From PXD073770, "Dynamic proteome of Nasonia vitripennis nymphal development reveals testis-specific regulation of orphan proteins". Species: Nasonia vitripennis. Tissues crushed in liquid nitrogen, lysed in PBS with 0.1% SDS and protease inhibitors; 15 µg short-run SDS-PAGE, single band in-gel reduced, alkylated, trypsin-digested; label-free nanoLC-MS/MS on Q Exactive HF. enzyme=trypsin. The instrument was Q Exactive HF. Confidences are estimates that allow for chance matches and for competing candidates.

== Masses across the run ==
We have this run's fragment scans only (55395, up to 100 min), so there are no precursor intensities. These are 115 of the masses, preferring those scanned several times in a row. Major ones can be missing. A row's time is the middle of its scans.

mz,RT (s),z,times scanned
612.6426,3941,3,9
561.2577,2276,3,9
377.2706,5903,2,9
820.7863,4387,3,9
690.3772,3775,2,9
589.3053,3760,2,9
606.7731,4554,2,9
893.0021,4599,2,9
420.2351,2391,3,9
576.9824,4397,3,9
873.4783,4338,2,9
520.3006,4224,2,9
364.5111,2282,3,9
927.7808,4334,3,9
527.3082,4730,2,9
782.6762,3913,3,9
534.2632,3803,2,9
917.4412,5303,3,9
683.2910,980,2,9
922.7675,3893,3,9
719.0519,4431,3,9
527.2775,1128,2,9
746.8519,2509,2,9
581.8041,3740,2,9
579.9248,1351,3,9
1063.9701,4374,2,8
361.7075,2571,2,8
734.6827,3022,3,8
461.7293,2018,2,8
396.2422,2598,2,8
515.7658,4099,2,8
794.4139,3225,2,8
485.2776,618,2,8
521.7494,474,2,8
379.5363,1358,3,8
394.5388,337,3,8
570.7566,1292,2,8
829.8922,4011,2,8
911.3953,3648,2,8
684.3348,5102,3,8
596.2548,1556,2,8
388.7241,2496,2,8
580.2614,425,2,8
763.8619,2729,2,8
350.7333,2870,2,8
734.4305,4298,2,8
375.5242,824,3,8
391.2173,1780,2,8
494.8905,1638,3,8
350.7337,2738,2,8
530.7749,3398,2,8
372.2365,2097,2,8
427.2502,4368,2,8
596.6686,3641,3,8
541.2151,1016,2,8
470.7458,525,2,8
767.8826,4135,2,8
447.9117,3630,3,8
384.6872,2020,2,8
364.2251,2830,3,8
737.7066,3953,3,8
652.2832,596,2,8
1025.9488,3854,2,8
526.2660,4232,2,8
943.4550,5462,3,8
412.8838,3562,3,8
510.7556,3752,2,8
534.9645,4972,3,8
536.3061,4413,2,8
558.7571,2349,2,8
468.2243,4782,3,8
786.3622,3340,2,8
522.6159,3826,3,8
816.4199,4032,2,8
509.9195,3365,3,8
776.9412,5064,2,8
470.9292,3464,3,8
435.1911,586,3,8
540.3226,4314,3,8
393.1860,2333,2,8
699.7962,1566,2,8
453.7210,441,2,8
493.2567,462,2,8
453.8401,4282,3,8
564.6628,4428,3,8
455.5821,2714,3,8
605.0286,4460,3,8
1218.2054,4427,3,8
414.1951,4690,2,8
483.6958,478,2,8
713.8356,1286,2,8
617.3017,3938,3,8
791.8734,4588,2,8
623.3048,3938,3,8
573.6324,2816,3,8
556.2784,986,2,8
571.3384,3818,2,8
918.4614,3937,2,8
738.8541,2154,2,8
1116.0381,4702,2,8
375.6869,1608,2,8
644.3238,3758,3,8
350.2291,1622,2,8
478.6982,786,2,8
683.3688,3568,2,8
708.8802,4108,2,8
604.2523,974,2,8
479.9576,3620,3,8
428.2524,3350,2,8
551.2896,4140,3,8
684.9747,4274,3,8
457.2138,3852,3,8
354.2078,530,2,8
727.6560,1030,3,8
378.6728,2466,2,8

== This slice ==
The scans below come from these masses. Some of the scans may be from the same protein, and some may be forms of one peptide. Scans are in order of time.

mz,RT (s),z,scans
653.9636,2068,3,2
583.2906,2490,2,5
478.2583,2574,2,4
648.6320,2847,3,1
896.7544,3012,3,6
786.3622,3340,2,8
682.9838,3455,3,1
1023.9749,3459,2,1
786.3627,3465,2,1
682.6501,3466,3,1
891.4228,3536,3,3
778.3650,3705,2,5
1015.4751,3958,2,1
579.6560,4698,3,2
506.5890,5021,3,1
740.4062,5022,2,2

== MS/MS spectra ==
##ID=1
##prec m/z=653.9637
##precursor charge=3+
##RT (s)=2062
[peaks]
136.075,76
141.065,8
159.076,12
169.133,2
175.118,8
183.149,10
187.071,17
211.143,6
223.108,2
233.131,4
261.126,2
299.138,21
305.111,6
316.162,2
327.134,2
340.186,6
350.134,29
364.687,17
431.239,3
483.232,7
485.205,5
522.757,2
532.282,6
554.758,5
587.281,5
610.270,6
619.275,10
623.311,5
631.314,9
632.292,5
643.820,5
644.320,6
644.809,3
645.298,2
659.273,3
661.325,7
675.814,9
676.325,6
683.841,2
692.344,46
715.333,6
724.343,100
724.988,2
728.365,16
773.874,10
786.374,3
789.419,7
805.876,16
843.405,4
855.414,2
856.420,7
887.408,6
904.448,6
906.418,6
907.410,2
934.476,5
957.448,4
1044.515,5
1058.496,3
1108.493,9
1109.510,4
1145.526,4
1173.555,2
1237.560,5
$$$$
Ions assigned: 175.118 (y1); 431.239 (y3); 532.282 (y4); 661.325 (y5); 789.419 (y6); 904.448 (y7); 1108.493 (y9); 554.758 (y9++); 619.275 (y10++); 675.814 (y11++); 724.343 (y12++); 805.876 (y13++); 887.408 (y14++); 187.071 (b2); 350.134 (b3); 522.757 (y9-CH4SO++); 587.281 (y10-CH4SO++); 610.270 (y10-H2O++); 643.820 (y11-CH4SO++); 692.344 (y12-CH4SO++); 715.333 (y12-H2O++); 773.874 (y13-CH4SO++); 855.414 (y14-CH4SO++); 159.076 (a2); 183.149 (PL-CO internal); 211.143 (PL internal); 299.138 (YY-CO internal); 327.134 (YY internal); 340.186 (PLE internal); 659.273 (PLEGM[Oxidation]D internal); 136.075 (imm. Y); 644.320 (y11-CH4SO++ 13C)
Best candidate: GEYYPLEGM[Oxidation]DKETQQR - 0.99

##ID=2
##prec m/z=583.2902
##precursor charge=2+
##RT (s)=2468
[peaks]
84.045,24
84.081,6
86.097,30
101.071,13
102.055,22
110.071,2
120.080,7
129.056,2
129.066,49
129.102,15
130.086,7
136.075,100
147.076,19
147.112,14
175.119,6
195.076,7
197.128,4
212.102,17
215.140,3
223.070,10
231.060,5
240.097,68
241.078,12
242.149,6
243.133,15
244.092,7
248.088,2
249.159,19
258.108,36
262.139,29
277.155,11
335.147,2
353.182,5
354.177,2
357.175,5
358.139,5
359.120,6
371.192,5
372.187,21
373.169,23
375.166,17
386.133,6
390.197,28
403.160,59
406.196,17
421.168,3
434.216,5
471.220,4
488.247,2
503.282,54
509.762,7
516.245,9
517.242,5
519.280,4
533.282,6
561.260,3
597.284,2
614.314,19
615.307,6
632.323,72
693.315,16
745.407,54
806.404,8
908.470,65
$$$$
Ions assigned: 147.112 (y1); 262.139 (y2); 390.197 (y3); 503.282 (y4); 632.323 (y5); 745.407 (y6); 908.470 (y7); 258.108 (b2); 421.168 (b3); 129.102 (y1-H2O); 130.086 (y1-NH3); 372.187 (y3-H2O); 373.169 (y3-NH3); 614.314 (y5-H2O); 509.762 (y8-H2O++); 240.097 (b2-H2O); 241.078 (b2-NH3); 403.160 (b3-H2O); 516.245 (b4-H2O); 102.055 (a1); 215.140 (LE-CO internal); 242.149 (IQ internal); 243.133 (LE internal); 244.092 (QD internal); 249.159 (YL-CO internal); 277.155 (YL internal); 353.182 (EIQ-H2O internal); 357.175 (IQD internal); 371.192 (EIQ internal); 406.196 (YLE internal); 519.280 (YLEI internal); 84.045 (imm. E-H2O); 84.081 (imm. K-NH3); 86.097 (imm. L/I); 101.071 (imm. Q); 136.075 (imm. Y)
Best candidate: EQYLEIQDK - 0.99

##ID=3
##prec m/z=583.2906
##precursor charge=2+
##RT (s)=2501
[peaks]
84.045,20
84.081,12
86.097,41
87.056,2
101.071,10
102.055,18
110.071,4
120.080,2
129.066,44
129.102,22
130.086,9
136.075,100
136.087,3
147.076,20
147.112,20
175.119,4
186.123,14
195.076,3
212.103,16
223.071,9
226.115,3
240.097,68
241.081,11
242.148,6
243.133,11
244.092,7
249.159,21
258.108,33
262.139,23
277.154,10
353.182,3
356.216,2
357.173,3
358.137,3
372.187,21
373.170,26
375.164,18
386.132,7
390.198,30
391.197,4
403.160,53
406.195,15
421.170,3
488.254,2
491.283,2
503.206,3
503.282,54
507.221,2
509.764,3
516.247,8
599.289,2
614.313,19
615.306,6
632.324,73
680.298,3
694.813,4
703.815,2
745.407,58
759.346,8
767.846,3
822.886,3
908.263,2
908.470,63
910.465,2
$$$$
Same precursor as scan 2. Recurring here: scan 2's b3, y1, y2, y3, y4, y5, y6 and y7.
Ions assigned: 147.112 (y1); 262.139 (y2); 390.198 (y3); 503.282 (y4); 632.324 (y5); 745.407 (y6); 908.470 (y7); 258.108 (b2); 421.170 (b3); 129.102 (y1-H2O); 130.086 (y1-NH3); 372.187 (y3-H2O); 373.170 (y3-NH3); 614.313 (y5-H2O); 509.764 (y8-H2O++); 240.097 (b2-H2O); 241.081 (b2-NH3); 403.160 (b3-H2O); 516.247 (b4-H2O); 102.055 (a1); 242.148 (IQ internal); 243.133 (LE internal); 244.092 (QD internal); 249.159 (YL-CO internal); 277.154 (YL internal); 356.216 (LEI internal); 357.173 (IQD internal); 406.195 (YLE internal); 84.045 (imm. E-H2O); 84.081 (imm. K-NH3); 86.097 (imm. L/I); 101.071 (imm. Q); 136.075 (imm. Y)
Best candidate: EQYLEIQDK - 0.99

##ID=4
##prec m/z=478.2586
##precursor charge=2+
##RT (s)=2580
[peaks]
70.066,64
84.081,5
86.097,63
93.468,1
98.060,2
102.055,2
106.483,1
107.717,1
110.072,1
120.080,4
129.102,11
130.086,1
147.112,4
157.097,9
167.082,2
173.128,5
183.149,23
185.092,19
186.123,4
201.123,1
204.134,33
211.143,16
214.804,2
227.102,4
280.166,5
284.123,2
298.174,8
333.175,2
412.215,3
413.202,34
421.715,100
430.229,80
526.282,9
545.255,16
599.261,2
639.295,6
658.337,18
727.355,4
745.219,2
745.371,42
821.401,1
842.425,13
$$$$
Ions assigned: 147.112 (y1); 204.134 (y2); 333.175 (y3); 430.229 (y4); 545.255 (y5); 658.337 (y6); 745.371 (y7); 842.425 (y8); 421.715 (y8++); 211.143 (b2); 298.174 (b3); 526.282 (b5); 129.102 (y1-H2O); 130.086 (y1-NH3); 186.123 (y2-H2O); 412.215 (y4-H2O); 413.202 (y4-NH3); 727.355 (y7-H2O); 280.166 (b3-H2O); 183.149 (a2); 157.097 (PS-CO internal); 167.082 (PS-H2O internal); 173.128 (SL-CO internal); 185.092 (PS internal); 201.123 (SL internal); 227.102 (PE internal); 284.123 (PEG internal); 639.295 (PSLDPE internal); 70.066 (imm. P); 84.081 (imm. K-NH3); 86.097 (imm. L/I); 102.055 (imm. E)
Best candidate: LPSLDPEGK - 0.99

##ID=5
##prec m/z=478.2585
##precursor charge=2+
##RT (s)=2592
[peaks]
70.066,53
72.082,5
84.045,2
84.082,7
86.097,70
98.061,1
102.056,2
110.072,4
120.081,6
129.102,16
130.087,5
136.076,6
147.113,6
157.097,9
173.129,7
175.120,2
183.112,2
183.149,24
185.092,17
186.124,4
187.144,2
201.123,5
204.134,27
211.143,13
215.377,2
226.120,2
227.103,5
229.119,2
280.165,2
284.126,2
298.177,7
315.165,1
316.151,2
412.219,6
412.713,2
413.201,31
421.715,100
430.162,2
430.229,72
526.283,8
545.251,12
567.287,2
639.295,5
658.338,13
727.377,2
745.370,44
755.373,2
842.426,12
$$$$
Same precursor as scan 4 and at about the same time. Shared peaks include scan 4's y1, y2, y4, y5, y6, y7, y8 and y8++.
Ions assigned: 147.113 (y1); 204.134 (y2); 430.229 (y4); 545.251 (y5); 658.338 (y6); 745.370 (y7); 842.426 (y8); 421.715 (y8++); 211.143 (b2); 298.177 (b3); 526.283 (b5); 129.102 (y1-H2O); 130.087 (y1-NH3); 186.124 (y2-H2O); 315.165 (y3-H2O); 316.151 (y3-NH3); 412.219 (y4-H2O); 413.201 (y4-NH3); 412.713 (y8-H2O++); 280.165 (b3-H2O); 183.149 (a2); 157.097 (PS-CO internal); 173.129 (SL-CO internal); 183.112 (SL-H2O internal); 185.092 (PS internal); 201.123 (SL internal); 227.103 (PE internal); 229.119 (LD internal); 639.295 (PSLDPE internal); 70.066 (imm. P); 84.045 (imm. E-H2O); 84.082 (imm. K-NH3); 86.097 (imm. L/I); 102.056 (imm. E)
Best candidate: LPSLDPEGK - 0.99

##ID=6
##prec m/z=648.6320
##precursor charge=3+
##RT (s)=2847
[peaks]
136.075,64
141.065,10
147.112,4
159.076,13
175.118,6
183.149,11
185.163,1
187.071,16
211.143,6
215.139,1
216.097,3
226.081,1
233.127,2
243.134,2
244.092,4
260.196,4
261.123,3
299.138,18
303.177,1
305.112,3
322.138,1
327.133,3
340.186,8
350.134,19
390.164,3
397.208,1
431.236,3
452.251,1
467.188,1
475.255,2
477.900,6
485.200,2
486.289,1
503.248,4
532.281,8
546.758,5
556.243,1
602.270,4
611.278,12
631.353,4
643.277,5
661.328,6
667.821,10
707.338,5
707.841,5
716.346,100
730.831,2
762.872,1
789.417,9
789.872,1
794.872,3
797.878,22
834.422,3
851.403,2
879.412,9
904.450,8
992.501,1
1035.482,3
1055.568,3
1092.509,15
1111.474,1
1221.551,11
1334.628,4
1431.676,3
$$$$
Relative to scan 1, the neutral mass is about 16.00 Da lighter. The peaks in common include scan 1's b2, b3, y1, y3, y4, y5, y6 and y7. Shifted by that mass, divided by the ion's charge: that scan's y9 to 1092.509, y9++ to 546.758, y10++ to 611.278, y11++ to 667.821, y12++ to 716.346.
Ions assigned: 175.118 (y1); 303.177 (y2); 431.236 (y3); 532.281 (y4); 661.328 (y5); 789.417 (y6); 904.450 (y7); 1035.482 (y8); 1092.509 (y9); 546.758 (y9++); 1221.551 (y10); 611.278 (y10++); 1334.628 (y11); 667.821 (y11++); 1431.676 (y12); 716.346 (y12++); 797.878 (y13++); 879.412 (y14++); 187.071 (b2); 350.134 (b3); 602.270 (y10-H2O++); 707.338 (y12-H2O++); 707.841 (y12-NH3++); 159.076 (a2); 322.138 (a3); 183.149 (PL-CO internal); 211.143 (PL internal); 215.139 (LE-CO internal); 233.127 (YP-CO internal); 243.134 (LE internal); 261.123 (YP internal); 299.138 (YY-CO internal); 327.133 (YY internal); 340.186 (PLE internal); 397.208 (PLEG internal); 503.248 (YPLE internal); 643.277 (PLEGMD internal); 136.075 (imm. Y)
Best candidate: GEYYPLEGMDKETQQR - 0.99

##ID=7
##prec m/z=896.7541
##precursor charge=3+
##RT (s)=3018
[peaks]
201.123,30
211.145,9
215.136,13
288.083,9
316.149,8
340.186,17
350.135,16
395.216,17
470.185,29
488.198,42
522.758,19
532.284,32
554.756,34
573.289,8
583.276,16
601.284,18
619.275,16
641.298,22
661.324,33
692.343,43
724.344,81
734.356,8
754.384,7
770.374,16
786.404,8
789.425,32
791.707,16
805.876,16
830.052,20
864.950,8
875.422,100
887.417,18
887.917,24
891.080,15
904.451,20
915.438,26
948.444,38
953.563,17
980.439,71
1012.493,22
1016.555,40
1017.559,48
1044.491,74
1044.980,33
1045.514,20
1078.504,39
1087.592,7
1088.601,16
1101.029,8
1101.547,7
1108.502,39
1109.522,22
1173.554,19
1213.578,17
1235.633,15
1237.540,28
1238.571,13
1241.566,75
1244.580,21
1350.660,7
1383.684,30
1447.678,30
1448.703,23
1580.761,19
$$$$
Compared with scan 1, the neutral mass is about 728.37 Da heavier. Recurring here: scan 1's y6, y7, y9, y9++, y10++, y12++, y13++ and y14++. Moved by the same mass: that scan's b2 to 915.438 (b9 here), b3 to 1078.504 (b10 here).
Ions assigned: 532.284 (y4); 661.324 (y5); 789.425 (y6); 395.216 (y6++); 904.451 (y7); 1108.502 (y9); 554.756 (y9++); 1237.540 (y10); 619.275 (y10++); 1447.678 (y12); 724.344 (y12++); 805.876 (y13++); 887.417 (y14++); 980.439 (y16++); 1044.491 (y17++); 1101.029 (y18++); 791.707 (y20+++); 1244.580 (y21++); 830.052 (y21+++); 201.123 (b2); 316.149 (b3); 488.198 (b5); 601.284 (b6); 786.404 (b8); 915.438 (b9); 1078.504 (b10); 1241.566 (b11); 1580.761 (b14); 522.758 (y9-CH4SO++); 1173.554 (y10-CH4SO); 1383.684 (y12-CH4SO); 692.343 (y12-CH4SO++); 948.444 (y16-CH4SO++); 1012.493 (y17-CH4SO++); 470.185 (b5-H2O); 583.276 (b6-H2O); 573.289 (a6); 1213.578 (a11); 875.422 (p-CH4SO+++); 891.080 (p-NH3+++); 211.145 (PL internal); 288.083 (DGD internal); 340.186 (PLE internal); 350.135 (GEY internal); 887.917 (y14++ 13C)
Best candidate: SLDGDLKGEYYPLEGM[Oxidation]DKETQQR - 0.99

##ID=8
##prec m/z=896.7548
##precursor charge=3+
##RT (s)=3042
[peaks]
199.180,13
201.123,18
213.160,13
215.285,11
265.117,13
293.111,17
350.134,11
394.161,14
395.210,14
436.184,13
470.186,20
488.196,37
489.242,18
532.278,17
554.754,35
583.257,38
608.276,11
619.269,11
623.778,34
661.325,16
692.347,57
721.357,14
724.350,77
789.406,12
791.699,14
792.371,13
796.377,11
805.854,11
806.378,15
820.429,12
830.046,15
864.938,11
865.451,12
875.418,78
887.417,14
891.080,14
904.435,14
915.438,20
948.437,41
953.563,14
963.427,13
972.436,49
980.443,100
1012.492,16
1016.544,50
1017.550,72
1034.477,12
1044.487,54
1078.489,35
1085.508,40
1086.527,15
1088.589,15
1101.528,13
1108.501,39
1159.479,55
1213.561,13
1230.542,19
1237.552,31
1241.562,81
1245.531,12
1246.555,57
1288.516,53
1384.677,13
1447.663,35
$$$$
Same precursor as scan 7 and at about the same time. Recurring here: that scan's y10++, y12, y12++, y14++, y16++, y17++, y20+++ and y21+++.
Ions assigned: 532.278 (y4); 661.325 (y5); 789.406 (y6); 395.210 (y6++); 904.435 (y7); 1108.501 (y9); 554.754 (y9++); 1237.552 (y10); 619.269 (y10++); 1447.663 (y12); 724.350 (y12++); 887.417 (y14++); 980.443 (y16++); 1044.487 (y17++); 791.699 (y20+++); 830.046 (y21+++); 201.123 (b2); 488.196 (b5); 915.438 (b9); 1078.489 (b10); 1241.562 (b11); 1034.477 (y8-NH3); 692.347 (y12-CH4SO++); 948.437 (y16-CH4SO++); 470.186 (b5-H2O); 1213.561 (a11); 875.418 (p-CH4SO+++); 891.080 (p-NH3+++); 265.117 (EY-CO internal); 293.111 (EY internal); 350.134 (GEY internal)
Best candidate: SLDGDLKGEYYPLEGM[Oxidation]DKETQQR - 0.99

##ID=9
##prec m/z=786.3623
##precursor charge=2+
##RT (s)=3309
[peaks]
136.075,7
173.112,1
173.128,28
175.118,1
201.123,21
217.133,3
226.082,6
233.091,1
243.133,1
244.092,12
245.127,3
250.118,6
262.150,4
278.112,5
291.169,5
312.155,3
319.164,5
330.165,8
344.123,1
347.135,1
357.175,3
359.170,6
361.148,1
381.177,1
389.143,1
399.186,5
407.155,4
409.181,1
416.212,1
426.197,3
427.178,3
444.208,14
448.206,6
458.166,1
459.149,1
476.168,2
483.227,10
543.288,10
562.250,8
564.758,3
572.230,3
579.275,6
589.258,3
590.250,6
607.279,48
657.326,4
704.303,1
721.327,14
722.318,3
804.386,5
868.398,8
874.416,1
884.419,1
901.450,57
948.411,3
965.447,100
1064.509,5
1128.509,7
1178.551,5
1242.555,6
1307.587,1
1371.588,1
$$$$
Ions assigned: 175.118 (y1); 262.150 (y2); 409.181 (y3); 721.327 (y6); 868.398 (y7); 483.227 (y8++); 1128.509 (y9); 564.758 (y9++); 1242.555 (y10); 1371.588 (y11); 201.123 (b2); 330.165 (b3); 444.208 (b4); 245.127 (y2-NH3); 543.288 (y5-CH4SO); 657.326 (y6-CH4SO); 704.303 (y6-NH3); 901.450 (y8-CH4SO); 1064.509 (y9-CH4SO); 1178.551 (y10-CH4SO); 312.155 (b3-H2O); 426.197 (b4-H2O); 427.178 (b4-NH3); 589.258 (b5-H2O); 590.250 (b5-NH3); 948.411 (b8-NH3); 173.128 (a2); 416.212 (a4); 226.082 (EN-H2O internal); 243.133 (LE internal); 244.092 (EN internal); 250.118 (NY-CO internal); 278.112 (NY internal); 357.175 (LEN internal); 359.170 (PFN internal); 389.143 (ENY-H2O internal); 407.155 (ENY internal); 136.075 (imm. Y)
Best candidate: SLENYPFNPTM[Oxidation]SR - 0.99

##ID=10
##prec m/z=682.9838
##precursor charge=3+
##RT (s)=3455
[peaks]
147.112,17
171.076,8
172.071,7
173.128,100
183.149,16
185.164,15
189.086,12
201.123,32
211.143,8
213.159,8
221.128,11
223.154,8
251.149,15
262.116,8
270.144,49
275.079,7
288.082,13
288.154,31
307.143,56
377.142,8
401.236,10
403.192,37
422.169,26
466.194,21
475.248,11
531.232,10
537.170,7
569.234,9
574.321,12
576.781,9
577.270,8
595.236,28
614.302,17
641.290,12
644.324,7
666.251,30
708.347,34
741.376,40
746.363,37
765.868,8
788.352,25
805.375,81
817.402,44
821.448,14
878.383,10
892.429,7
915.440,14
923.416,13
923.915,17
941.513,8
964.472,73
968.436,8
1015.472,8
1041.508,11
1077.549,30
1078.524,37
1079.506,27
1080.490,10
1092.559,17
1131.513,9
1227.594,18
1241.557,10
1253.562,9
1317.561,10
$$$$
Ions assigned: 147.112 (y1); 466.194 (y4); 595.236 (y5); 805.375 (y7); 403.192 (y7++); 968.436 (y8); 1131.513 (y9); 1317.561 (y11); 923.416 (y16++); 201.123 (b2); 915.440 (b9); 1241.557 (b11); 644.324 (y6-CH4SO); 741.376 (y7-CH4SO); 788.352 (y7-NH3); 1253.562 (y11-CH4SO); 173.128 (a2); 288.154 (a3); 288.082 (DGD internal); 923.915 (y16++ 13C)
Best candidate: SLDGDLKGEYYPLEGM[Oxidation]DK with an M+1 precursor - 0.90

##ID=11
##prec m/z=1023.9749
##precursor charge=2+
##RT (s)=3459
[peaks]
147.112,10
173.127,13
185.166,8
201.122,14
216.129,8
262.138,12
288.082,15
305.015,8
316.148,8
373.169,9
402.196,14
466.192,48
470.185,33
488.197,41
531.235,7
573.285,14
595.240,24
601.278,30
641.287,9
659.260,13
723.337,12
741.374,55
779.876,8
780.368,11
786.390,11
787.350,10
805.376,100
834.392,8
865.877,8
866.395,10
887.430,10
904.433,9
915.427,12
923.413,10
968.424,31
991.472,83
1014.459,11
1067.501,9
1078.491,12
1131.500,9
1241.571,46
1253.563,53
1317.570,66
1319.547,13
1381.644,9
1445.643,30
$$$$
Ions assigned: 147.112 (y1); 262.138 (y2); 466.192 (y4); 595.240 (y5); 805.376 (y7); 968.424 (y8); 1131.500 (y9); 1317.570 (y11); 1445.643 (y12); 723.337 (y12++); 779.876 (y13++); 923.413 (y16++); 201.122 (b2); 316.148 (b3); 373.169 (b4); 488.197 (b5); 601.278 (b6); 786.390 (b8); 915.427 (b9); 1078.491 (b10); 1241.571 (b11); 402.196 (y4-CH4SO); 741.374 (y7-CH4SO); 787.350 (y7-H2O); 904.433 (y8-CH4SO); 1067.501 (y9-CH4SO); 1253.563 (y11-CH4SO); 470.185 (b5-H2O); 531.235 (b10-NH3++); 173.127 (a2); 573.285 (a6); 991.472 (p-CH4SO++); 1014.459 (p-H2O++); 288.082 (DGD internal)
Best candidate: SLDGDLKGEYYPLEGM[Oxidation]DK with an M+1 precursor - 0.99

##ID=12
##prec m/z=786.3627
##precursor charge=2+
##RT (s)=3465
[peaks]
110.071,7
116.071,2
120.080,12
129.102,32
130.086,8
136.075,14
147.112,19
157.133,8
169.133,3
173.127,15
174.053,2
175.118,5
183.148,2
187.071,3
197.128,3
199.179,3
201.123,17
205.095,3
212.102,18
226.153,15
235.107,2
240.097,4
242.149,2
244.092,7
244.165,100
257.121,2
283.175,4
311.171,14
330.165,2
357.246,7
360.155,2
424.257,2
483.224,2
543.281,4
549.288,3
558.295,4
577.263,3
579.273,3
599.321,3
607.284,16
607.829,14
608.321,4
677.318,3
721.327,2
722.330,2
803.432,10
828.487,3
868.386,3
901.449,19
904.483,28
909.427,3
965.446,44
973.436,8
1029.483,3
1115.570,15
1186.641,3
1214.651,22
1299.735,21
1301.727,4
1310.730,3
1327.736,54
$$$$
Same precursor as scan 9, but 3 min later. Recurring here: that scan's b2, b3, y1, y6, y7 and y8++.
Ions assigned: 175.118 (y1); 721.327 (y6); 868.386 (y7); 483.224 (y8++); 201.123 (b2); 330.165 (b3); 607.284 (b5); 965.446 (b8); 901.449 (y8-CH4SO); 173.127 (a2); 579.273 (a5); 120.080 (imm. F); 136.075 (imm. Y)
Best candidate: SLENYPFNPTM[Oxidation]SR - 0.99
Probable second peptide in the scan: QRYELLTPNVIPK, charge 2, m/z 785.95; its peaks: 147.112 (y1); 244.165 (y2); 357.246 (y3); 904.483 (b7); 1214.651 (b10); 1327.736 (b11)

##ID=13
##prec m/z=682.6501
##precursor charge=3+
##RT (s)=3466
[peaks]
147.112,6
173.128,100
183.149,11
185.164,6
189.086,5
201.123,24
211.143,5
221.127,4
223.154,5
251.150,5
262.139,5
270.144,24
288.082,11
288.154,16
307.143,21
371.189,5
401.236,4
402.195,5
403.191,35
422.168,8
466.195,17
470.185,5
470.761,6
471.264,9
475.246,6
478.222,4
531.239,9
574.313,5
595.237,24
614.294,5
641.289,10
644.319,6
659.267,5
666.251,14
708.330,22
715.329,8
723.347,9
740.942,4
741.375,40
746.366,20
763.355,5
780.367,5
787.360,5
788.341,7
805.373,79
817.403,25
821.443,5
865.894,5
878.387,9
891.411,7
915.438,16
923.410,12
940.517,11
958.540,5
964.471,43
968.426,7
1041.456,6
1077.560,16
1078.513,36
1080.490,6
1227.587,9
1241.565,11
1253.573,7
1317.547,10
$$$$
Compared with scan 7, this peptide measures about 642.31 Da lighter. Shared peaks include scan 7's b2, b9 and b11. Shifted by that mass: scan 7's y6 to 147.112 (y1 here), y7 to 262.139 (y2 here), y9 to 466.195 (y4 here), y10 to 595.237 (y5 here), y12 to 805.373 (y7 here).
Ions assigned: 147.112 (y1); 262.139 (y2); 466.195 (y4); 595.237 (y5); 805.373 (y7); 403.191 (y7++); 865.894 (y15++); 923.410 (y16++); 201.123 (b2); 915.438 (b9); 1241.565 (b11); 402.195 (y4-CH4SO); 644.319 (y6-CH4SO); 741.375 (y7-CH4SO); 787.360 (y7-H2O); 788.341 (y7-NH3); 371.189 (y7-CH4SO++); 891.411 (y16-CH4SO++); 470.185 (b5-H2O); 531.239 (b10-NH3++); 173.128 (a2); 288.154 (a3); 183.149 (PL-CO internal); 211.143 (PL internal); 288.082 (DGD internal); 659.267 (PLEGM[Oxidation]D internal)
Best candidate: SLDGDLKGEYYPLEGM[Oxidation]DK - 0.99

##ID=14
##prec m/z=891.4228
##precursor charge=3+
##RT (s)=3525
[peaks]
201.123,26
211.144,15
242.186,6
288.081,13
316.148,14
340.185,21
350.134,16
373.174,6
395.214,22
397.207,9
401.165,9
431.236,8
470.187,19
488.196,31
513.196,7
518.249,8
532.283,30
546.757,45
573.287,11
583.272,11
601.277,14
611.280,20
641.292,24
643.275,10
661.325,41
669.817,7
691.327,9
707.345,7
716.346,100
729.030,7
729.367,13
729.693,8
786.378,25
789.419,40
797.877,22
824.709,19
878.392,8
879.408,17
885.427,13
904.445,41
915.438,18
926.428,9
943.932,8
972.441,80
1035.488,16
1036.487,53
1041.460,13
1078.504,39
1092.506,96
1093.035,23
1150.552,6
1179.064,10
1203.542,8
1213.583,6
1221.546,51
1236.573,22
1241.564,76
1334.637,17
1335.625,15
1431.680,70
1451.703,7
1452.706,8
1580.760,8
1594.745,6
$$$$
Compared with scan 7, this peptide measures about 15.99 Da lighter. Shared peaks include that scan's b10, b11, b14, y4, y5, y6, y6++ and y7. Shifted by that mass, divided by the ion's charge: scan 7's y9 to 1092.506, y9++ to 546.757, y10 to 1221.546, y10++ to 611.280, y12 to 1431.680.
Ions assigned: 431.236 (y3); 532.283 (y4); 661.325 (y5); 789.419 (y6); 395.214 (y6++); 904.445 (y7); 1035.488 (y8); 518.249 (y8++); 1092.506 (y9); 546.757 (y9++); 1221.546 (y10); 611.280 (y10++); 1334.637 (y11); 1431.680 (y12); 716.346 (y12++); 1594.745 (y13); 797.877 (y13++); 879.408 (y14++); 943.932 (y15++); 972.441 (y16++); 1036.487 (y17++); 1093.035 (y18++); 1150.552 (y19++); 1179.064 (y20++); 1236.573 (y21++); 824.709 (y21+++); 201.123 (b2); 316.148 (b3); 373.174 (b4); 488.196 (b5); 601.277 (b6); 729.367 (b7); 915.438 (b9); 1078.504 (b10); 1241.564 (b11); 669.817 (b12++); 1451.703 (b13); 1580.760 (b14); 1203.542 (y10-H2O); 707.345 (y12-H2O++); 470.187 (b5-H2O); 583.272 (b6-H2O); 573.287 (a6); 885.427 (p-H2O+++); 211.144 (PL internal); 242.186 (LK internal); 288.081 (DGD internal); 340.185 (PLE internal); 350.134 (GEY internal); 397.207 (PLEG internal); 401.165 (LDGD internal); 513.196 (GEYY internal); 643.275 (PLEGMD internal); 1452.706 (b13 13C)
Best candidate: SLDGDLKGEYYPLEGMDKETQQR - 0.99

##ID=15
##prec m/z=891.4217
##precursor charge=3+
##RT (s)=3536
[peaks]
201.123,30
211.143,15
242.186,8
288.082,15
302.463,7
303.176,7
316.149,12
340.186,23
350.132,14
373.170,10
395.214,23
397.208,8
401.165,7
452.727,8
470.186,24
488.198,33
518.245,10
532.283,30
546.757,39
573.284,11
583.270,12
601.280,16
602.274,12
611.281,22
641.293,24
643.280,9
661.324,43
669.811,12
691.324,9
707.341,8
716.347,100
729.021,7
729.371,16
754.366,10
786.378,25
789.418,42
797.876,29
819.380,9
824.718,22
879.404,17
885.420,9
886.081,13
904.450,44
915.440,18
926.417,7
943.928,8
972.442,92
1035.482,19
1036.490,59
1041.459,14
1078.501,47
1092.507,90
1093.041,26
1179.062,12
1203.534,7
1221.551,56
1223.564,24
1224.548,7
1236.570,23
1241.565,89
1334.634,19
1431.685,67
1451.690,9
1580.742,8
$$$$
The same precursor as scan 14 and at about the same time. Recurring here: scan 14's y14++, y15++, y16++, y17++, y18++, y20++, y21++ and y21+++.
Ions assigned: 303.176 (y2); 532.283 (y4); 661.324 (y5); 789.418 (y6); 395.214 (y6++); 904.450 (y7); 452.727 (y7++); 1035.482 (y8); 518.245 (y8++); 1092.507 (y9); 546.757 (y9++); 1221.551 (y10); 611.281 (y10++); 1334.634 (y11); 1431.685 (y12); 716.347 (y12++); 797.876 (y13++); 879.404 (y14++); 943.928 (y15++); 972.442 (y16++); 1036.490 (y17++); 1093.041 (y18++); 1179.062 (y20++); 1236.570 (y21++); 824.718 (y21+++); 201.123 (b2); 316.149 (b3); 373.170 (b4); 488.198 (b5); 601.280 (b6); 729.371 (b7); 915.440 (b9); 1078.501 (b10); 1241.565 (b11); 669.811 (b12++); 1451.690 (b13); 1580.742 (b14); 819.380 (b15++); 1203.534 (y10-H2O); 602.274 (y10-H2O++); 707.341 (y12-H2O++); 470.186 (b5-H2O); 583.270 (b6-H2O); 1223.564 (b11-H2O); 1224.548 (b11-NH3); 573.284 (a6); 885.420 (p-H2O+++); 211.143 (PL internal); 242.186 (LK internal); 288.082 (DGD internal); 340.186 (PLE internal); 350.132 (GEY internal); 397.208 (PLEG internal); 401.165 (LDGD internal)
Best candidate: SLDGDLKGEYYPLEGMDKETQQR - 0.99

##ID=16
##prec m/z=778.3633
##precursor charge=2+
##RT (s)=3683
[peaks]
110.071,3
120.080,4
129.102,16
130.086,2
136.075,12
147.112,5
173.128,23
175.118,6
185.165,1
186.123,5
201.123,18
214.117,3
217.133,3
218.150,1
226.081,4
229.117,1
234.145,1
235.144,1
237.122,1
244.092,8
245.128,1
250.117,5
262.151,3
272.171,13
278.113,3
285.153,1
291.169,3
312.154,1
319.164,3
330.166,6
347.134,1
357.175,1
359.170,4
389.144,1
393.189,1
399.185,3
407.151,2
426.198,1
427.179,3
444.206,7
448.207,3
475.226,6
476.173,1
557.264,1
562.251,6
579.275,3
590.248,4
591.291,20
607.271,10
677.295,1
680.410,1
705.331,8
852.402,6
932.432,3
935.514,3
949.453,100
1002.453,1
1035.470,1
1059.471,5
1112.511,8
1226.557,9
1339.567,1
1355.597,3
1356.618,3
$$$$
Compared with scan 9, the neutral mass is about 16.00 Da lighter. Shared peaks include that scan's b2, b3, b4, y1 and y2. Shifted by that mass, divided by the ion's charge: scan 9's y3 to 393.189, y6 to 705.331, y7 to 852.402, y8++ to 475.226, y9 to 1112.511.
Ions assigned: 175.118 (y1); 262.151 (y2); 393.189 (y3); 591.291 (y5); 705.331 (y6); 852.402 (y7); 949.453 (y8); 475.226 (y8++); 1112.511 (y9); 1226.557 (y10); 1355.597 (y11); 201.123 (b2); 330.166 (b3); 444.206 (b4); 607.271 (b5); 932.432 (y8-NH3); 312.154 (b3-H2O); 426.198 (b4-H2O); 427.179 (b4-NH3); 590.248 (b5-NH3); 173.128 (a2); 579.275 (a5); 217.133 (PF-CO internal); 226.081 (EN-H2O internal); 244.092 (EN internal); 245.128 (PF internal); 250.117 (NY-CO internal); 278.113 (NY internal); 357.175 (LEN internal); 359.170 (PFN internal); 120.080 (imm. F); 136.075 (imm. Y)
Best candidate: SLENYPFNPTMSR - 0.99

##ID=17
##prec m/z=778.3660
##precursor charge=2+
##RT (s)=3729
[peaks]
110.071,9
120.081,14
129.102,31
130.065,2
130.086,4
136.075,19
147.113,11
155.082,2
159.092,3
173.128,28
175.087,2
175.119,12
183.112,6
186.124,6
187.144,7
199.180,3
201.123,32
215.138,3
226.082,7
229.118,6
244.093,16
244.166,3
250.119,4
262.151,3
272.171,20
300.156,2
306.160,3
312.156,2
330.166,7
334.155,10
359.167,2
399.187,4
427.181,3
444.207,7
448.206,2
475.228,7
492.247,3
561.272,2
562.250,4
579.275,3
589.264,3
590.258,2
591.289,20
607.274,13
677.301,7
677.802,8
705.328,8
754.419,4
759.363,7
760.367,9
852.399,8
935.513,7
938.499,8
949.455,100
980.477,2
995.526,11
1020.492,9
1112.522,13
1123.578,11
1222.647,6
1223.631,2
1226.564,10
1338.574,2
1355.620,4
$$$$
The same precursor as scan 16. Shared peaks include that scan's y5, y6, y7, y8, y8++, y9, y10 and y11.
Ions assigned: 175.119 (y1); 262.151 (y2); 591.289 (y5); 705.328 (y6); 852.399 (y7); 949.455 (y8); 475.228 (y8++); 1112.522 (y9); 1226.564 (y10); 1355.620 (y11); 201.123 (b2); 330.166 (b3); 444.207 (b4); 607.274 (b5); 1338.574 (y11-NH3); 183.112 (b2-H2O); 312.156 (b3-H2O); 427.181 (b4-NH3); 589.264 (b5-H2O); 173.128 (a2); 579.275 (a5); 226.082 (EN-H2O internal); 244.093 (EN internal); 120.081 (imm. F); 136.075 (imm. Y)
Best candidate: SLENYPFNPTMSR - 0.99

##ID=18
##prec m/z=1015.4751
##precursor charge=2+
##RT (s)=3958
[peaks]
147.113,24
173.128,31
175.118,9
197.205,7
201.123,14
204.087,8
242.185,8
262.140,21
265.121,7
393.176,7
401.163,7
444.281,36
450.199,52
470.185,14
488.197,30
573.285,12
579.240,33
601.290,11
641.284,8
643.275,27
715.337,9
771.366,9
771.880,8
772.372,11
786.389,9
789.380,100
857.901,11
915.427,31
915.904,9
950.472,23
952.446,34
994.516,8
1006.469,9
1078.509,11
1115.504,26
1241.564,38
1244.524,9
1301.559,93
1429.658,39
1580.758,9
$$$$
Relative to scan 13, the neutral mass is about 15.99 Da lighter. Recurring here: that scan's b2, b9, b11, y1 and y2. Moved by the same mass, divided by the ion's charge: that scan's y4 to 450.199, y5 to 579.240, y7 to 789.380, y15++ to 857.901.
Ions assigned: 147.113 (y1); 262.140 (y2); 393.176 (y3); 450.199 (y4); 579.240 (y5); 789.380 (y7); 952.446 (y8); 1115.504 (y9); 1301.559 (y11); 1429.658 (y12); 715.337 (y12++); 771.880 (y13++); 857.901 (y15++); 201.123 (b2); 488.197 (b5); 601.290 (b6); 786.389 (b8); 915.427 (b9); 1078.509 (b10); 1241.564 (b11); 1580.758 (b14); 771.366 (y7-H2O); 470.185 (b5-H2O); 173.128 (a2); 573.285 (a6); 1006.469 (p-H2O++); 242.185 (LK internal); 401.163 (LDGD internal); 643.275 (PLEGMD internal)
Best candidate: SLDGDLKGEYYPLEGMDK - 0.99

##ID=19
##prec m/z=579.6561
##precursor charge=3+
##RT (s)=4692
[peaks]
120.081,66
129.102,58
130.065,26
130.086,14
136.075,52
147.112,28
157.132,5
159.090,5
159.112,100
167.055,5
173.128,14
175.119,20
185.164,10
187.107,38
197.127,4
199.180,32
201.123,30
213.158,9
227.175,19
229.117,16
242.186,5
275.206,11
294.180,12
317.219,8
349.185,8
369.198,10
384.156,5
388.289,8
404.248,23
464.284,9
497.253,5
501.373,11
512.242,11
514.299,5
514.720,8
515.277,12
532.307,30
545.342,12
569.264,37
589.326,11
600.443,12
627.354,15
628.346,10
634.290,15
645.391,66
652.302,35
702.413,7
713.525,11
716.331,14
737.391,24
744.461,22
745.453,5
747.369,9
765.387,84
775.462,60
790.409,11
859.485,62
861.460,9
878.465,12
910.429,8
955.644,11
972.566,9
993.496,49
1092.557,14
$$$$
Ions assigned: 147.112 (y1); 317.219 (y3); 159.112 (y3++); 404.248 (y4); 532.307 (y5); 645.391 (y6); 744.461 (y7); 859.485 (y8); 972.566 (y9); 652.302 (b6); 765.387 (b7); 878.465 (b8); 993.496 (b9); 497.253 (b9++); 1092.557 (b10); 129.102 (y1-H2O); 130.086 (y1-NH3); 242.186 (y2-H2O); 514.299 (y5-H2O); 515.277 (y5-NH3); 634.290 (b6-H2O); 747.369 (b7-H2O); 737.391 (a7); 173.128 (SL-CO internal); 185.164 (VI-CO internal); 199.180 (LL-CO internal); 201.123 (SL internal); 213.158 (VI internal); 227.175 (LL internal); 229.117 (LD internal); 136.075 (imm. Y)
Best candidate: TRYGSSLLDVIQSGLK - 0.99

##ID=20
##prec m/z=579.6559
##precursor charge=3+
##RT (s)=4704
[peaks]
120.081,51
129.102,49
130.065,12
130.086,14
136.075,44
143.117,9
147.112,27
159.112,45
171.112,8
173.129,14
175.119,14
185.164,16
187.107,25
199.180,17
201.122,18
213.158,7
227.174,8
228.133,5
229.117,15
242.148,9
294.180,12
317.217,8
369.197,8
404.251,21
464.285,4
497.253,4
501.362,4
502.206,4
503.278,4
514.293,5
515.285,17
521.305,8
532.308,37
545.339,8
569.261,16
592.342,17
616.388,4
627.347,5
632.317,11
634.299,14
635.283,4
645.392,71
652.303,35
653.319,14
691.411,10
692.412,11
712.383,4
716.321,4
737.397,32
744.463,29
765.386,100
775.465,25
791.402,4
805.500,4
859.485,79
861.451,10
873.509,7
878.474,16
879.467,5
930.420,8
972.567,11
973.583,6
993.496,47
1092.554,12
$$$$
Same precursor as scan 19 and at about the same time. Recurring here: scan 19's y3, y3++, y4, y5, y6, y7, y8 and y9.
Ions assigned: 147.112 (y1); 317.217 (y3); 159.112 (y3++); 404.251 (y4); 532.308 (y5); 645.392 (y6); 744.463 (y7); 859.485 (y8); 972.567 (y9); 652.303 (b6); 765.386 (b7); 878.474 (b8); 993.496 (b9); 497.253 (b9++); 129.102 (y1-H2O); 130.086 (y1-NH3); 514.293 (y5-H2O); 515.285 (y5-NH3); 634.299 (b6-H2O); 861.451 (b8-NH3); 737.397 (a7); 173.129 (SL-CO internal); 185.164 (VI-CO internal); 199.180 (LL-CO internal); 201.122 (SL internal); 213.158 (VI internal); 227.174 (LL internal); 229.117 (LD internal); 242.148 (IQ internal); 136.075 (imm. Y)
Best candidate: TRYGSSLLDVIQSGLK - 0.99
Probable second peptide in the scan: VAGGALEDSELVAGVAFK, charge 3, m/z 578.31; its peaks: 171.112 (b2); 228.133 (b3); 294.180 (y2); 464.285 (y4); 521.305 (y5); 592.342 (y6); 691.411 (y7)

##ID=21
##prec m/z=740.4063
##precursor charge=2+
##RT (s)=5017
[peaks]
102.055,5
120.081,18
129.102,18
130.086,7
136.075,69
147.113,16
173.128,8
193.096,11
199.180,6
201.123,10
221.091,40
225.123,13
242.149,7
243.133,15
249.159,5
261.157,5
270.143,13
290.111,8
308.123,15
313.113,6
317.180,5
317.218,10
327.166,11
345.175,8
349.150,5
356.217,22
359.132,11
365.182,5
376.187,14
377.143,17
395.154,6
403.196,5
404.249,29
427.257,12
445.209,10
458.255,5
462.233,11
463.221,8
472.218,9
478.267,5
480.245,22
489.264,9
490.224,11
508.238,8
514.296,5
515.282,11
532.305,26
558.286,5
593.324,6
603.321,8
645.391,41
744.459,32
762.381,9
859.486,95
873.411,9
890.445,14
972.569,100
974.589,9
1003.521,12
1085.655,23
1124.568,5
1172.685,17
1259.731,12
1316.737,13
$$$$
Against scan 20, this peptide measures about 257.15 Da lighter. The peaks in common include scan 20's y1, y3, y4, y5, y6, y7, y8 and y9. Shifted by that mass: scan 20's b6 to 395.154 (b4 here), b7 to 508.238 (b5 here).
Ions assigned: 147.113 (y1); 317.218 (y3); 404.249 (y4); 532.305 (y5); 645.391 (y6); 744.459 (y7); 859.486 (y8); 972.569 (y9); 1085.655 (y10); 1172.685 (y11); 1316.737 (y13); 221.091 (b2); 308.123 (b3); 395.154 (b4); 508.238 (b5); 129.102 (y1-H2O); 130.086 (y1-NH3); 514.296 (y5-H2O); 515.282 (y5-NH3); 290.111 (b3-H2O); 377.143 (b4-H2O); 490.224 (b5-H2O); 193.096 (a2); 480.245 (a5); 173.128 (SL-CO internal); 201.123 (SL internal); 242.149 (IQ internal); 345.175 (GSSL internal); 136.075 (imm. Y)
Best candidate: YGSSLLDVIQSGLK - 0.99

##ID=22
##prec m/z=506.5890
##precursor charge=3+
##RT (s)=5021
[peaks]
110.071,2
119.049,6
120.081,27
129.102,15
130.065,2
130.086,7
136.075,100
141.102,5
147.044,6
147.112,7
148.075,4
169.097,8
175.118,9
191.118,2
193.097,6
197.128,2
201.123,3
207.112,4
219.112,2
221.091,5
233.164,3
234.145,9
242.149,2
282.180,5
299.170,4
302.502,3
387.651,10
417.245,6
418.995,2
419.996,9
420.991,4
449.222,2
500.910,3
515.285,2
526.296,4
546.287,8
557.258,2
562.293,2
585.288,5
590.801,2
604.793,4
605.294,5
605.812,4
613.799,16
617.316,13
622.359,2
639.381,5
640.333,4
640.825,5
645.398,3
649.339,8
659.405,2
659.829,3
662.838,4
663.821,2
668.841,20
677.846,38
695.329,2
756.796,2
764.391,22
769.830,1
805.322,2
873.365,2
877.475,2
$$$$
Ions assigned: 147.112 (y1); 645.398 (y6); 449.222 (y8++); 605.812 (y11++); 649.339 (y12++); 677.846 (y13++); 221.091 (b2); 873.365 (b8); 129.102 (y1-H2O); 130.086 (y1-NH3); 515.285 (y5-NH3); 640.333 (y12-H2O++); 640.825 (y12-NH3++); 668.841 (y13-H2O++); 193.097 (a2); 500.910 (p-NH3+++); 201.123 (SL internal); 242.149 (IQ internal); 136.075 (imm. Y)
Best candidate: YGSSLLDVIQSGLK with a calcium ion in place of two protons (+37.947 Da) (unlocalised) - 0.40

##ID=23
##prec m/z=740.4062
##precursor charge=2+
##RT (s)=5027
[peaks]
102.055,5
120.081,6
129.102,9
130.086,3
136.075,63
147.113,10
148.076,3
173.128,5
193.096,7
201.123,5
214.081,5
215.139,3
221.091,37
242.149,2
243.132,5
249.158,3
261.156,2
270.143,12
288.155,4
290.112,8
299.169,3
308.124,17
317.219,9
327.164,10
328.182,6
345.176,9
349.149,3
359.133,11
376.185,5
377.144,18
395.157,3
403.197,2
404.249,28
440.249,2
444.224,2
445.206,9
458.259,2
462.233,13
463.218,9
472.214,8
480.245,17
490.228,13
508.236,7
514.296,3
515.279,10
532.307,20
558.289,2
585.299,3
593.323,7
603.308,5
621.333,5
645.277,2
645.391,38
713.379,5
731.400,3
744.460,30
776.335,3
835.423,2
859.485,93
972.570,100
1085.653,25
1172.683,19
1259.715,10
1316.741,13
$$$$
Same precursor as scan 21 and at about the same time. The peaks in common include scan 21's y5, y6, y7, y8, y9, y10, y11 and y13.
Ions assigned: 147.113 (y1); 317.219 (y3); 404.249 (y4); 532.307 (y5); 645.391 (y6); 744.460 (y7); 859.485 (y8); 972.570 (y9); 1085.653 (y10); 1172.683 (y11); 1259.715 (y12); 1316.741 (y13); 221.091 (b2); 308.124 (b3); 395.157 (b4); 508.236 (b5); 835.423 (b8); 129.102 (y1-H2O); 130.086 (y1-NH3); 514.296 (y5-H2O); 515.279 (y5-NH3); 290.112 (b3-H2O); 377.144 (b4-H2O); 490.228 (b5-H2O); 603.308 (b6-H2O); 193.096 (a2); 480.245 (a5); 731.400 (p-H2O++); 173.128 (SL-CO internal); 201.123 (SL internal); 242.149 (IQ internal); 270.143 (SSL-H2O internal); 288.155 (SSL internal); 345.176 (GSSL internal); 136.075 (imm. Y)
Best candidate: YGSSLLDVIQSGLK - 0.99

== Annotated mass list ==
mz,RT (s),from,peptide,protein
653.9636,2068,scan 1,GEYYPLEGM[Oxidation]DKETQQR,arginine kinase (A0A7M7Q194)
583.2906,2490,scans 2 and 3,EQYLEIQDK,arginine kinase (A0A7M7Q194)
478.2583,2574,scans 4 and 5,LPSLDPEGK,arginine kinase (A0A7M7Q194)
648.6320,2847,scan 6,GEYYPLEGMDKETQQR,arginine kinase (A0A7M7Q194)
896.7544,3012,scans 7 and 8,SLDGDLKGEYYPLEGM[Oxidation]DKETQQR,arginine kinase (A0A7M7Q194)
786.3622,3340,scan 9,SLENYPFNPTM[Oxidation]SR,arginine kinase (A0A7M7Q194)
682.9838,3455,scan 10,SLDGDLKGEYYPLEGM[Oxidation]DK with an M+1 precursor,arginine kinase (A0A7M7Q194)
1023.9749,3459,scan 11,SLDGDLKGEYYPLEGM[Oxidation]DK with an M+1 precursor,arginine kinase (A0A7M7Q194)
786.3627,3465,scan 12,SLENYPFNPTM[Oxidation]SR,arginine kinase (A0A7M7Q194)
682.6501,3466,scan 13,SLDGDLKGEYYPLEGM[Oxidation]DK,arginine kinase (A0A7M7Q194)
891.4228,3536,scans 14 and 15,SLDGDLKGEYYPLEGMDKETQQR,arginine kinase (A0A7M7Q194)
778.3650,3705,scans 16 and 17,SLENYPFNPTMSR,arginine kinase (A0A7M7Q194)
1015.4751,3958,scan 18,SLDGDLKGEYYPLEGMDK,arginine kinase (A0A7M7Q194)
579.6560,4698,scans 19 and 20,TRYGSSLLDVIQSGLK,arginine kinase (A0A7M7Q194)
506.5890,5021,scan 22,"YGSSLLDVIQSGLK and a calcium ion in place of two protons (+37.947 Da), position not fixed by the fragments (only a guess)","arginine kinase (A0A7M7Q194), if the peptide is right"
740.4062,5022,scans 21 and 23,YGSSLLDVIQSGLK,arginine kinase (A0A7M7Q194)

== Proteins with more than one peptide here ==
- Scans 1, 2, 3, 4, 5, 6, 7, 8, 9, 10, 11, 12, 13, 14, 15, 16, 17, 18, 19, 20, 21 and 23: 8 peptides of arginine kinase (A0A7M7Q194). These scans cover residues 127-142, 193-201, 213-234 and 241-263 of its 440 residues. Scan 22 may belong here too.